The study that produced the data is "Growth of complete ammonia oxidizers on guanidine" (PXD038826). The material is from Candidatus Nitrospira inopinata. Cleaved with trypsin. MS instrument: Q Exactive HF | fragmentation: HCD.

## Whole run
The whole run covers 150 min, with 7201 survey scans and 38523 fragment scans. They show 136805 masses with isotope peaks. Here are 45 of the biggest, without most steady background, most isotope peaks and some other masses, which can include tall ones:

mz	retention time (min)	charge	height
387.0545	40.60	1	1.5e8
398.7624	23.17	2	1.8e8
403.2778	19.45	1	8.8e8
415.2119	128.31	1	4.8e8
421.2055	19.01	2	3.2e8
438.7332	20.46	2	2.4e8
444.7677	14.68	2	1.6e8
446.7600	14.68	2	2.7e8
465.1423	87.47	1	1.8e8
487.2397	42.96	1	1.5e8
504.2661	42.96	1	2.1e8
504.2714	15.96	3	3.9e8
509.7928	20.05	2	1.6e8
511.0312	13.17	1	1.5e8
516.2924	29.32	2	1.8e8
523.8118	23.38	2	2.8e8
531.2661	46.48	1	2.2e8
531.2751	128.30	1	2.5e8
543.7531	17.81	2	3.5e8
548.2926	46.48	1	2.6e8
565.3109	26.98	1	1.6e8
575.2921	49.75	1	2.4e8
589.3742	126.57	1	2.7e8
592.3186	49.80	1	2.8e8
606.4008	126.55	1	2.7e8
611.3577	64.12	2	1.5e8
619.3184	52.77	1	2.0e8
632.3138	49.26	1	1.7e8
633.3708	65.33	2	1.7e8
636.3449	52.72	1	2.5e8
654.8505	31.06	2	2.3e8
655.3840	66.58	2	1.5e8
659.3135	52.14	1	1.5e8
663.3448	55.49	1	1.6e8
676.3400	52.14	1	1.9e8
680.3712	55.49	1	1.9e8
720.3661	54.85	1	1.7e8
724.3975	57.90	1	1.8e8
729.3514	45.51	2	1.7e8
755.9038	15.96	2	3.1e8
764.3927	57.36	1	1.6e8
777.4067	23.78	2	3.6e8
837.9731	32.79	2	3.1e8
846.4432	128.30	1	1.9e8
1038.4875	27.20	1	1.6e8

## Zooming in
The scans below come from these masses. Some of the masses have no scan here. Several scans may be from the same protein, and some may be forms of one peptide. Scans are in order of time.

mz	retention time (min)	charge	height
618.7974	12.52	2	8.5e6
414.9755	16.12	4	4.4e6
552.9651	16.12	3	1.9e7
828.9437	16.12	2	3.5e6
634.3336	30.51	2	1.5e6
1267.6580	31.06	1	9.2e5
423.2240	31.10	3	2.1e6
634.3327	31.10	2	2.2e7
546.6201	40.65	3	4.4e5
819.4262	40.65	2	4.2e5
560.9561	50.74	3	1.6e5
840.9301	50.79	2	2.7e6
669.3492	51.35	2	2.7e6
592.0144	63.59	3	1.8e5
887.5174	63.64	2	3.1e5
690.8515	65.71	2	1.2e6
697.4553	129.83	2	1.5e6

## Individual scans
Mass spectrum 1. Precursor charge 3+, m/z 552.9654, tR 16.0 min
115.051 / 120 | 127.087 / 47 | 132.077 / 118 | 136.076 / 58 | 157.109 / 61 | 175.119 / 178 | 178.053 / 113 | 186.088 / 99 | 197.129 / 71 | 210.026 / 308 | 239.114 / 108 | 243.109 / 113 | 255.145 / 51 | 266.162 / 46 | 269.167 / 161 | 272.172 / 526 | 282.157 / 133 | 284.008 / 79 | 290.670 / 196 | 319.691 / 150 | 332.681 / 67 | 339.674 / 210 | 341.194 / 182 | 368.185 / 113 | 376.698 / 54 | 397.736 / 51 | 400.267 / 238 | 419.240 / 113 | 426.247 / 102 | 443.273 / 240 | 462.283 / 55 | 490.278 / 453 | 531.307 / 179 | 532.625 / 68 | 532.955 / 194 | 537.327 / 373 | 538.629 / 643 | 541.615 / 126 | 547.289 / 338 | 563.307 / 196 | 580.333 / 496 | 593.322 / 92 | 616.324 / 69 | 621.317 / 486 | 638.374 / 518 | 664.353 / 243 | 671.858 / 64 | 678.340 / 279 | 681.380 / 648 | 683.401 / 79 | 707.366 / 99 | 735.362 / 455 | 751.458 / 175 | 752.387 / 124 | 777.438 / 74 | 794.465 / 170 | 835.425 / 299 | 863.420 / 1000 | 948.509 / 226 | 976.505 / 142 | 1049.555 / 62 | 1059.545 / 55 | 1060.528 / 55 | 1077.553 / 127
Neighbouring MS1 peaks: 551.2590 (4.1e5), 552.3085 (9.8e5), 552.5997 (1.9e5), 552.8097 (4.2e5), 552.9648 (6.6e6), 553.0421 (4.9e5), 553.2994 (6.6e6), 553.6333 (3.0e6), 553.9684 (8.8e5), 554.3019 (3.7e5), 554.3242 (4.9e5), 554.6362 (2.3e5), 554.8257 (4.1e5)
Annotation: b8 863.42, y5 681.38, y2 272.17, y4 580.33, b5 621.32, b7 735.36, b4 490.28, precursor-NH3^3 547.29, a8 835.43, b6 678.34, y5-NH3 664.35, y3 443.27, a9 948.51, b6^2 339.67, y4^2 290.67, y4-NH3 563.31, y5^2 341.19, y1 175.12, y6 794.47, b9 976.51, y4-NH3^2 282.16, b10 1077.55, internal GG 115.05, internal GGQ 243.11, b3 419.24, b7^2 368.19, internal TH 239.11, y3-NH3 426.25, a7 707.37, internal GQ 186.09, a5 593.32, y6-NH3 777.44, y5-NH3^2 332.68, a10 1049.56, y1-H2O 157.11, Imm-Y 136.08, b10-NH3 1060.53, a4 462.28, b10-H2O 1059.55, y2-NH3 255.15, y6^2 397.74
Candidate sequences:
- RYVAMGGQITHK(carb)PR	0.90
Protein: Putative Nitrite oxidoreductase, cytochrome c containing membrane subunit (NITINOP_3335, A0A0S4KV82, Candidatus Nitrospira)

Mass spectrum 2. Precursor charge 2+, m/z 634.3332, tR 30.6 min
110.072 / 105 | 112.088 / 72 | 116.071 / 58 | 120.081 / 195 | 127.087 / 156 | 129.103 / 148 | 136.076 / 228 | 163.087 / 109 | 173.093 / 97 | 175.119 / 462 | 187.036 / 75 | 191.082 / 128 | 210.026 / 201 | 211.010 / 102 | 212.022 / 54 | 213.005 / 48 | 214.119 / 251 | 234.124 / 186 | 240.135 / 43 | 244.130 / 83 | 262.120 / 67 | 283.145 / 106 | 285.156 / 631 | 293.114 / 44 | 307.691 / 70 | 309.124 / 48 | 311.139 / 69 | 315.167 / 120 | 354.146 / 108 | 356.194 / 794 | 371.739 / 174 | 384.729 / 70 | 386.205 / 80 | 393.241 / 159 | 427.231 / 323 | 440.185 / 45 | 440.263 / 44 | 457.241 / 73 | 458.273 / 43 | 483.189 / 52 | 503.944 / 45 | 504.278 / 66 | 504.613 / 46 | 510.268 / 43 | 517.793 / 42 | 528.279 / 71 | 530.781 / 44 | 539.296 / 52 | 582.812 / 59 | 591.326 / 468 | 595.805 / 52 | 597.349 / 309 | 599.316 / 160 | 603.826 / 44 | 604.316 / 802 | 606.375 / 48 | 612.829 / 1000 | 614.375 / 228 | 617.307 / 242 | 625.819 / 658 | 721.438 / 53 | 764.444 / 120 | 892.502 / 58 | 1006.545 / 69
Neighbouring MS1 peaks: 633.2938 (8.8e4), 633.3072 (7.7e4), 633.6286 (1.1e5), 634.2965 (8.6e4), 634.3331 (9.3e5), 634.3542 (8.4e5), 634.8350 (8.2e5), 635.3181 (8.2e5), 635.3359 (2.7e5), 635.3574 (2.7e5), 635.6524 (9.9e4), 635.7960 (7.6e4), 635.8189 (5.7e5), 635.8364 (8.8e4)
Annotation: precursor-NH3^2 625.82, y1 175.12, Imm-F 120.08, a2 234.12, y6 764.44, Imm-R-NH3 112.09, y8 1006.55, b2 262.12, y7 892.50, y4 606.38
Candidate sequences:
- NFNQGTFK(carb)IR	0.70
Protein: Putative Nitrite oxidoreductase, cytochrome c containing membrane subunit (NITINOP_3335, A0A0S4KV82, Candidatus Nitrospira), if the peptide is right

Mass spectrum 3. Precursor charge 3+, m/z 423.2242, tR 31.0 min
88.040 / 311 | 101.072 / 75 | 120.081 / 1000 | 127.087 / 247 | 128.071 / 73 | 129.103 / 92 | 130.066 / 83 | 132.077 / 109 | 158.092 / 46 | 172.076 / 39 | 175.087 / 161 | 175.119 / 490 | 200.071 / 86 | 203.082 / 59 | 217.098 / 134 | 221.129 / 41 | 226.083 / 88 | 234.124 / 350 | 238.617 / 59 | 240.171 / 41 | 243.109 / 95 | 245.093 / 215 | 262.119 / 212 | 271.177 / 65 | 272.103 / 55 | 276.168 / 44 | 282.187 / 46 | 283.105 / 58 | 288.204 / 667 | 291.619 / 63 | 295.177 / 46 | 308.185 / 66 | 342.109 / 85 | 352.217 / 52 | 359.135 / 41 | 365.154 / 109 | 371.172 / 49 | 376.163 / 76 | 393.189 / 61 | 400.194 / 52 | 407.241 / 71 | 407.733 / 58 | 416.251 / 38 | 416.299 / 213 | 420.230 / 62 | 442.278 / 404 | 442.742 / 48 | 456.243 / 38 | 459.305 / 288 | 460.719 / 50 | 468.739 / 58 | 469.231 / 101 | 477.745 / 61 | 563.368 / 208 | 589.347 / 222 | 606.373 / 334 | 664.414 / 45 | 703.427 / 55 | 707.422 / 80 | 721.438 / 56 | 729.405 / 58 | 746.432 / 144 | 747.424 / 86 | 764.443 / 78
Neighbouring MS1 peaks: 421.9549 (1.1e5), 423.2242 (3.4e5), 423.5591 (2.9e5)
Annotation: Imm-F 120.08, y2 288.20, y1 175.12, y3-NH3 442.28, a2 234.12, y4 606.37, y3 459.31, y4-NH3 589.35, b2-NH3 245.09, b2 262.12, y6-H2O 746.43, internal NQ 243.11, y5 707.42, y6 764.44, b3 376.16, Imm-Q 101.07, y2-NH3 271.18, y4-NH3^2 295.18, y1-NH3 158.09, b3-NH3 359.14
Candidate sequences:
- NFNQGTFK(carb)IR	0.90
Protein: Putative Nitrite oxidoreductase, cytochrome c containing membrane subunit (NITINOP_3335, A0A0S4KV82, Candidatus Nitrospira)

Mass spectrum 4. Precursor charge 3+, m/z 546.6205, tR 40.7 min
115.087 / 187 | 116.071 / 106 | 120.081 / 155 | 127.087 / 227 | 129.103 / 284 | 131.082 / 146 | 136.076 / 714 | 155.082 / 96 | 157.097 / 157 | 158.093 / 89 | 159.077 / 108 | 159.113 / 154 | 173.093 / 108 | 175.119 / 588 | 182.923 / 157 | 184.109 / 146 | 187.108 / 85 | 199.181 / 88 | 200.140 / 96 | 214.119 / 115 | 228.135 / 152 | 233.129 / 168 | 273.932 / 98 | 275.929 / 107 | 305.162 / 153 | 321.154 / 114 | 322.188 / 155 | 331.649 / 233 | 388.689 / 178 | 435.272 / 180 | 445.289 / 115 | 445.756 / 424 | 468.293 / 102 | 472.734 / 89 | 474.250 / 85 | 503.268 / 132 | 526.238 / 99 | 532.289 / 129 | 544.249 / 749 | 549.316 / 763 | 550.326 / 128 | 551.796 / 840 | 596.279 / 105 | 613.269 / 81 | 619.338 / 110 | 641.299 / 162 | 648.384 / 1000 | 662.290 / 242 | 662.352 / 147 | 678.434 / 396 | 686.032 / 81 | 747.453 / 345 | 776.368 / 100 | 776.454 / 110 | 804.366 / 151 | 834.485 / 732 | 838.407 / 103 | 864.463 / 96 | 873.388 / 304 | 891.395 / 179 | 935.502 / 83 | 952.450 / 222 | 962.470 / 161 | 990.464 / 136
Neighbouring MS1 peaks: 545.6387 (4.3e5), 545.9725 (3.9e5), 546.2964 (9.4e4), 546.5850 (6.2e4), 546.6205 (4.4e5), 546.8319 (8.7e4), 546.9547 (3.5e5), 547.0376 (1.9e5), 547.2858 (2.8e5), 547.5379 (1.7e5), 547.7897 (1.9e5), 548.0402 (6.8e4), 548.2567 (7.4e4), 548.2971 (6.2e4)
Annotation: y5 648.38, y4 549.32, b5 544.25, y7 834.49, Imm-Y 136.08, y1 175.12, y6 747.45, b8-H2O 873.39, y3 435.27, b8 891.40, b6 641.30, a9 962.47, Imm-F 120.08, y2 322.19, internal SV-CO 159.11, y2-NH3 305.16, internal NI 228.14, b7 804.37, b9 990.46, y4-NH3 532.29, internal VN 214.12, b6^2 321.15, a7 776.37, b5-H2O 526.24, internal NI-CO 200.14, y1-NH3 158.09, internal SV 187.11
Candidate sequences:
- GSRQDPYSVVNIFR	0.99
Protein: Putative Nitrite oxidoreductase, cytochrome c containing membrane subunit (NITINOP_3335, A0A0S4KV82, Candidatus Nitrospira)

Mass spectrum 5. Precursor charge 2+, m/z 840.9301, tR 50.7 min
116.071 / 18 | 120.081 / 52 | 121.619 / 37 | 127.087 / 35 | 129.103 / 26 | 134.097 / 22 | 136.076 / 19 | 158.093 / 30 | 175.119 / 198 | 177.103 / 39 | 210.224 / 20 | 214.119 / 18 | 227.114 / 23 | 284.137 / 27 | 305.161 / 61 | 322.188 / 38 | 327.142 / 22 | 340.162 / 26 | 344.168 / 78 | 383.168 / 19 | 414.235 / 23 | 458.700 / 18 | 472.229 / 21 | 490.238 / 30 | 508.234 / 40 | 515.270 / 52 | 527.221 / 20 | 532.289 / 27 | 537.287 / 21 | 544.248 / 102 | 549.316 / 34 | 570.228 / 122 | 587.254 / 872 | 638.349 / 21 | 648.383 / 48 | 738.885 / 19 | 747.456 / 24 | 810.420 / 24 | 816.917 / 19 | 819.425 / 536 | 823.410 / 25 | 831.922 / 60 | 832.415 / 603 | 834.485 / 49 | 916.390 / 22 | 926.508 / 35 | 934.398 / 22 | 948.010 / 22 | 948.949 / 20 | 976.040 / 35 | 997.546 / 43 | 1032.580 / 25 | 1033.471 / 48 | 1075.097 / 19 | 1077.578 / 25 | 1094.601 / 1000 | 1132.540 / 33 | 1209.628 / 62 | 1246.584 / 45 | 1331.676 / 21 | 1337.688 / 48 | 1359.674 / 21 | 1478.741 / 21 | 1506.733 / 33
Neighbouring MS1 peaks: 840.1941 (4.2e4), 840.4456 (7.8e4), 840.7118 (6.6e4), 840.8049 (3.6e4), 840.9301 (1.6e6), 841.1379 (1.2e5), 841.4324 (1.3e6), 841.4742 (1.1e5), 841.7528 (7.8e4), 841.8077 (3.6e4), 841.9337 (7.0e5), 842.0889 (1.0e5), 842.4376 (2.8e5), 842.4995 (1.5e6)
Relative to scan 4, this peptide measures about 43.01 Da heavier. The peaks in common include that scan's y1, y2, y4, y5, y6 and y7. Shifted by that mass: scan 4's b5 to 587.25, b8 to 934.40, b9 to 1033.47.
Annotation: y9 1094.60, b5 587.25, precursor-NH3^2 832.42, y1 175.12, b5-NH3 570.23, b3 344.17, y10 1209.63, y2-NH3 305.16, precursor-H2O^2 831.92, Imm-F 120.08, y7 834.49, b9 1033.47, y11 1337.69, y5 648.38, b11 1246.58, y8 997.55, b9-H2O^2 508.23, y2 322.19, y4 549.32, b13 1506.73, b10 1132.54, y1-NH3 158.09, y4-NH3 532.29, y9-NH3 1077.58, y6 747.46, b3-NH3 327.14, b8-H2O 916.39, b8 934.40, b12 1359.67, a13 1478.74, a12 1331.68, b4 472.23, y12-NH3^2 738.89, Imm-Y 136.08, internal VN 214.12, b8-H2O^2 458.70
Candidate sequences:
- (carb)-GSRQDPYSVVNIFR	0.85
Protein: Putative Nitrite oxidoreductase, cytochrome c containing membrane subunit (NITINOP_3335, A0A0S4KV82, Candidatus Nitrospira)

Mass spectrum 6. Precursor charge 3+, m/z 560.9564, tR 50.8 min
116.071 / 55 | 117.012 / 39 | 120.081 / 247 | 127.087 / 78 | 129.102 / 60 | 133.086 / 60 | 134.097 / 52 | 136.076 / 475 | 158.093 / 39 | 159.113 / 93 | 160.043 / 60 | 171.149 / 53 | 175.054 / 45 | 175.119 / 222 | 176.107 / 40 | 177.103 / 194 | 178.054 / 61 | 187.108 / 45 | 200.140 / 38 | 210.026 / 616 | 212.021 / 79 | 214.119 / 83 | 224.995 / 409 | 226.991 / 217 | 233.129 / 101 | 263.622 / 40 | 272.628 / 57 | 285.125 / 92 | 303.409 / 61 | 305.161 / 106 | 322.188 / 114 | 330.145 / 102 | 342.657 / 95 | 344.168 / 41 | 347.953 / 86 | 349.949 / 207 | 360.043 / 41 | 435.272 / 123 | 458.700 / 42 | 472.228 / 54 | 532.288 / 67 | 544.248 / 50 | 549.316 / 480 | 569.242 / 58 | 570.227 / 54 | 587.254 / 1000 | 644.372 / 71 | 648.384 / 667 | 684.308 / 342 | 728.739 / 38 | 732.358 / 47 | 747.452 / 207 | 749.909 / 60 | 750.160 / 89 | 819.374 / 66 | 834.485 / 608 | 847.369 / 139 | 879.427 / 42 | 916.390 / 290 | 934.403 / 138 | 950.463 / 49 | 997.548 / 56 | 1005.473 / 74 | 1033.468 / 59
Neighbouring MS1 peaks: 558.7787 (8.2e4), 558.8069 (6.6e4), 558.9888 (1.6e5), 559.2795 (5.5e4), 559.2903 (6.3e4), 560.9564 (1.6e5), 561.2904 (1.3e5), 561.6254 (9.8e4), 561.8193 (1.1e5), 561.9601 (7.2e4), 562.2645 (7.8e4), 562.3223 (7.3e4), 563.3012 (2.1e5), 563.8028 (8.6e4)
Same neutral mass as scan 5, in a different charge state and at about the same time. Recurring here: that scan's b9, y1, y2, y4, y5, y6, y7 and y8.
Annotation: b5 587.25, y5 648.38, y7 834.49, y4 549.32, Imm-Y 136.08, b6 684.31, b8-H2O 916.39, Imm-F 120.08, y1 175.12, y6 747.45, b7 847.37, b8 934.40, y3 435.27, y2 322.19, y2-NH3 305.16, b6^2 342.66, internal SV-CO 159.11, b5-H2O^2 285.13, internal VN 214.12, a9 1005.47, y4-NH3 532.29, a7 819.37, b9 1033.47, b5-H2O 569.24, y8 997.55, b5-NH3 570.23, b4 472.23, internal SV 187.11, b8-H2O^2 458.70, b3 344.17, y1-NH3 158.09
Candidate sequences:
- (carb)-GSRQDPYSVVNIFR	0.85
Protein: Putative Nitrite oxidoreductase, cytochrome c containing membrane subunit (NITINOP_3335, A0A0S4KV82, Candidatus Nitrospira)

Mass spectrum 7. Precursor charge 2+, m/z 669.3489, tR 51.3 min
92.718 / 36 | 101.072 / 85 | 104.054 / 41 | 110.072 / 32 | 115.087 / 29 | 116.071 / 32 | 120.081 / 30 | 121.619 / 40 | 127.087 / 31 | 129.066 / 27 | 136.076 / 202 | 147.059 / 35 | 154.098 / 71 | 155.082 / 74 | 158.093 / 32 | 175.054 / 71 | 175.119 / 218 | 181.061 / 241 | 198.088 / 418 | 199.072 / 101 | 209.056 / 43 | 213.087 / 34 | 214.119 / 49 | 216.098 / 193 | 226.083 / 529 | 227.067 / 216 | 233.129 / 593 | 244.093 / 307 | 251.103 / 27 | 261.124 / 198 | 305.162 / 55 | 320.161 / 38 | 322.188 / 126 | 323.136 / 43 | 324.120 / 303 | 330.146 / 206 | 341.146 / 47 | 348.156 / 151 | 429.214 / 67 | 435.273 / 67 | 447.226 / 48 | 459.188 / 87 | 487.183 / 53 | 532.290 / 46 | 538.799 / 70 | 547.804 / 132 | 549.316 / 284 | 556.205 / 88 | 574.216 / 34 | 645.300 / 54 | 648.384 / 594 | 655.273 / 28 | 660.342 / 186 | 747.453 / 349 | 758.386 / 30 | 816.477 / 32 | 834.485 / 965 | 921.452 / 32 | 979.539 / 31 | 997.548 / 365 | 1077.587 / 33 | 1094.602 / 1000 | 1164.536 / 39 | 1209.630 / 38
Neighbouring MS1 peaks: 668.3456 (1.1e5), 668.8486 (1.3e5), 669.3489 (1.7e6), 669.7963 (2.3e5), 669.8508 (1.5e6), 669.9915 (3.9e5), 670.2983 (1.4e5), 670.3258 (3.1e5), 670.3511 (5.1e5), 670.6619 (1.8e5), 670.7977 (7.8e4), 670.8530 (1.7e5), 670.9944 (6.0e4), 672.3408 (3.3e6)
Compared with scan 4, this peptide measures about 300.16 Da lighter. Recurring here: scan 4's y1, y2, y3, y4, y5, y6 and y7. Moved by the same mass: scan 4's b5 to 244.09 (b2 here), b6 to 341.15 (b3 here).
Annotation: y9 1094.60, y7 834.49, y5 648.38, internal PY-CO 233.13, b2-H2O 226.08, y8 997.55, y6 747.45, b2 244.09, b3-NH3 324.12, y4 549.32, y1 175.12, b2-NH3 227.07, internal PYS-H2O 330.15, Imm-Y 136.08, internal PY 261.12, a2 216.10, precursor-H2O^2 660.34, internal PYS 348.16, y9^2 547.80, y2 322.19, a1 101.07, y9-H2O^2 538.80, y3 435.27, y2-NH3 305.16, b4-NH3 487.18, internal VN 214.12, internal PYSV 447.23, b3 341.15, y4-NH3 532.29, b3-H2O 323.14, y10 1209.63, b5-NH3 574.22, internal DP 213.09, y1-NH3 158.09, y7-H2O 816.48, y8-H2O 979.54, Imm-F 120.08, internal YS 251.10
Candidate sequences:
- QDPYSVVNIFR	0.99
Protein: Putative Nitrite oxidoreductase, cytochrome c containing membrane subunit (NITINOP_3335, A0A0S4KV82, Candidatus Nitrospira)

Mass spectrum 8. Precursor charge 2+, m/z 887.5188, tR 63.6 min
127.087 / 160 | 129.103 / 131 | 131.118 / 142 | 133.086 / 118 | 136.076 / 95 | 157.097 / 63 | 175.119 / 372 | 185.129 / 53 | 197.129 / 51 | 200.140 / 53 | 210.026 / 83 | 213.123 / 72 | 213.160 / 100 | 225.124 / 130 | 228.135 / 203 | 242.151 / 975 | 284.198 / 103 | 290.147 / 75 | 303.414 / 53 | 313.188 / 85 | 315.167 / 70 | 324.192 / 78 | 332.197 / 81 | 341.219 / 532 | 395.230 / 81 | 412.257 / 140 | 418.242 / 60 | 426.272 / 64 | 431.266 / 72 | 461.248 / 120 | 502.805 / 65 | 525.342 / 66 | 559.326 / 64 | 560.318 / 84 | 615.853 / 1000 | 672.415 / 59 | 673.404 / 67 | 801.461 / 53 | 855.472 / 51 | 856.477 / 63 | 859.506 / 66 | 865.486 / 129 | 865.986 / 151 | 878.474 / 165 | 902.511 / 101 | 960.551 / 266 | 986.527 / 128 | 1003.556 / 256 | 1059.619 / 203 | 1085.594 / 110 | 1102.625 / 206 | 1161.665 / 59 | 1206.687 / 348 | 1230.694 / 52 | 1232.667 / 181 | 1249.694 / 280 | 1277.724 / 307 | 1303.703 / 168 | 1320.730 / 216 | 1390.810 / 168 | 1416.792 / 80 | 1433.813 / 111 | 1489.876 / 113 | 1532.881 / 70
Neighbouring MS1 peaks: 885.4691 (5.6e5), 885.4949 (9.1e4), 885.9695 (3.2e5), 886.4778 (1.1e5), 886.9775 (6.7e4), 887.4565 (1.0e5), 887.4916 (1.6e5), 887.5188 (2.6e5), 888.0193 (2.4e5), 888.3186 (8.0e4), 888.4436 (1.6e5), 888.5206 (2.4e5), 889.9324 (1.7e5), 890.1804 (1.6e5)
Annotation: b2 242.15, b3 341.22, y1 175.12, y10 1249.69, y8 1003.56, y11 1320.73, y9 1102.63, internal QV 228.14, y10-NH3 1232.67, y11-NH3 1303.70, internal QVLA 412.26, b2-NH3 225.12, y8-NH3 986.53, y3 461.25, y12 1433.81, y9-NH3 1085.59, internal VLA 284.20, y7 902.51, internal VL 213.16, y4 560.32, internal LAF 332.20, y12-NH3 1416.79, b3-NH3 324.19, y2 290.15, internal VLAF 431.27, y13 1532.88, y5 673.40, b5 525.34, b6 672.42, internal LA 185.13, y6 801.46, internal QV-CO 200.14
Candidate sequences:
- LQVLAFVTTQLVK(carb)DR	0.85
Protein: Putative Nitrite oxidoreductase, cytochrome c containing membrane subunit (NITINOP_3335, A0A0S4KV82, Candidatus Nitrospira)

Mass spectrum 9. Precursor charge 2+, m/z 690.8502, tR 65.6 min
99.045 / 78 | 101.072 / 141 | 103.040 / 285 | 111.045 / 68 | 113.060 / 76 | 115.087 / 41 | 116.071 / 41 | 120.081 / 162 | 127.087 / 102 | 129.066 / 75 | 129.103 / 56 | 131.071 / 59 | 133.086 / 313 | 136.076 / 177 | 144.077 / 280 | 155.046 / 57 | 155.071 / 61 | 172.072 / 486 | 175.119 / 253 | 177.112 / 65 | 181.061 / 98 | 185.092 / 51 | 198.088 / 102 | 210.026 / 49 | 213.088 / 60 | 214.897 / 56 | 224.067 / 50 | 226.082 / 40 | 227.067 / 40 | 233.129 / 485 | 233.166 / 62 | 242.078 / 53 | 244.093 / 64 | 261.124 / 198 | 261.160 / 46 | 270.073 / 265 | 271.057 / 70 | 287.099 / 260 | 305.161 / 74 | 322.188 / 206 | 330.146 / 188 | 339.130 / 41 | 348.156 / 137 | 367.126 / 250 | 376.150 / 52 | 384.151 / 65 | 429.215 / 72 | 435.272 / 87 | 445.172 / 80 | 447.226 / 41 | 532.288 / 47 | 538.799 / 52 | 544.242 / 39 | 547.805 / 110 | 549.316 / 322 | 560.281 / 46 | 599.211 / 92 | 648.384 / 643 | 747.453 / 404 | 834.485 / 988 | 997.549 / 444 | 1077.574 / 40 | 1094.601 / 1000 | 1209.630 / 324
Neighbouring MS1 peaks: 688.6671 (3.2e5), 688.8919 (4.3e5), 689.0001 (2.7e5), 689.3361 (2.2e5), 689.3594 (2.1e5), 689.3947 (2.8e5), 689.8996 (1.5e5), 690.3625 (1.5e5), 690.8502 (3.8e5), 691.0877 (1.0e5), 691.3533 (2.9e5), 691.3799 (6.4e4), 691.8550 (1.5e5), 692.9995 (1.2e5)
Compared with scan 7, the neutral mass is about 43.00 Da heavier. Shared peaks include that scan's y4, y5, y6, y7, y8, y9, y9^2 and y10. Moved by the same mass: scan 7's b2 to 287.10, b3 to 384.15.
Annotation: y9 1094.60, y7 834.49, y5 648.38, b1 172.07, internal PY-CO 233.13, y8 997.55, y6 747.45, y10 1209.63, y4 549.32, a1 144.08, b2-NH3 270.07, b2 287.10, y1 175.12, b3-NH3 367.13, y2 322.19, internal PY 261.12, internal PYS-H2O 330.15, Imm-Y 136.08, Imm-F 120.08, Imm-Q 101.07, internal PYS 348.16, y9^2 547.81, y3 435.27, y2-NH3 305.16, b3 384.15, internal IF-CO 233.17, internal DP 213.09, y9-H2O^2 538.80, internal DPY 376.15, internal DP-CO 185.09, y4-NH3 532.29, internal IF 261.16, internal PYSV 447.23, y9-NH3 1077.57
Candidate sequences:
- (carb)-QDPYSVVNIFR	0.85
Protein: Putative Nitrite oxidoreductase, cytochrome c containing membrane subunit (NITINOP_3335, A0A0S4KV82, Candidatus Nitrospira)

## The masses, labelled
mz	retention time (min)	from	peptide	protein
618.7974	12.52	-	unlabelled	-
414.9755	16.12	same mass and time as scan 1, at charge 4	RYVAMGGQITHK(carb)PR	Putative Nitrite oxidoreductase, cytochrome c containing membrane subunit (A0A0S4KV82)
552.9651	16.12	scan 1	RYVAMGGQITHK(carb)PR	Putative Nitrite oxidoreductase, cytochrome c containing membrane subunit (A0A0S4KV82)
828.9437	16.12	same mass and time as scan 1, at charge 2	RYVAMGGQITHK(carb)PR	Putative Nitrite oxidoreductase, cytochrome c containing membrane subunit (A0A0S4KV82)
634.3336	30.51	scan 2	NFNQGTFK(carb)IR (uncertain)	Putative Nitrite oxidoreductase, cytochrome c containing membrane subunit (A0A0S4KV82), if the peptide is right
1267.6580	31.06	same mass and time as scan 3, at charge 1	NFNQGTFK(carb)IR	Putative Nitrite oxidoreductase, cytochrome c containing membrane subunit (A0A0S4KV82)
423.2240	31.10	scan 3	NFNQGTFK(carb)IR	Putative Nitrite oxidoreductase, cytochrome c containing membrane subunit (A0A0S4KV82)
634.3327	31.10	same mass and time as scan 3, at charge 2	NFNQGTFK(carb)IR	Putative Nitrite oxidoreductase, cytochrome c containing membrane subunit (A0A0S4KV82)
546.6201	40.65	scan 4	GSRQDPYSVVNIFR	Putative Nitrite oxidoreductase, cytochrome c containing membrane subunit (A0A0S4KV82)
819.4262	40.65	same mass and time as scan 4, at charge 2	GSRQDPYSVVNIFR	Putative Nitrite oxidoreductase, cytochrome c containing membrane subunit (A0A0S4KV82)
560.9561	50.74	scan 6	(carb)-GSRQDPYSVVNIFR	Putative Nitrite oxidoreductase, cytochrome c containing membrane subunit (A0A0S4KV82)
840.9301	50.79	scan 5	(carb)-GSRQDPYSVVNIFR	Putative Nitrite oxidoreductase, cytochrome c containing membrane subunit (A0A0S4KV82)
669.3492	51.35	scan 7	QDPYSVVNIFR	Putative Nitrite oxidoreductase, cytochrome c containing membrane subunit (A0A0S4KV82)
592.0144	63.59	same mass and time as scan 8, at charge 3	LQVLAFVTTQLVK(carb)DR	Putative Nitrite oxidoreductase, cytochrome c containing membrane subunit (A0A0S4KV82)
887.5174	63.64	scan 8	LQVLAFVTTQLVK(carb)DR	Putative Nitrite oxidoreductase, cytochrome c containing membrane subunit (A0A0S4KV82)
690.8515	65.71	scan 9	(carb)-QDPYSVVNIFR	Putative Nitrite oxidoreductase, cytochrome c containing membrane subunit (A0A0S4KV82)
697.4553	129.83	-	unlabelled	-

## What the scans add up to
- Scans 1, 3, 4, 5, 6, 7, 8 and 9: 5 peptides of Putative Nitrite oxidoreductase, cytochrome c containing membrane subunit (NITINOP_3335, A0A0S4KV82, Candidatus Nitrospira). These scans cover residues 89-98, 146-160, 238-251 and 333-346 of its 591 residues. Scan 2 may belong here too.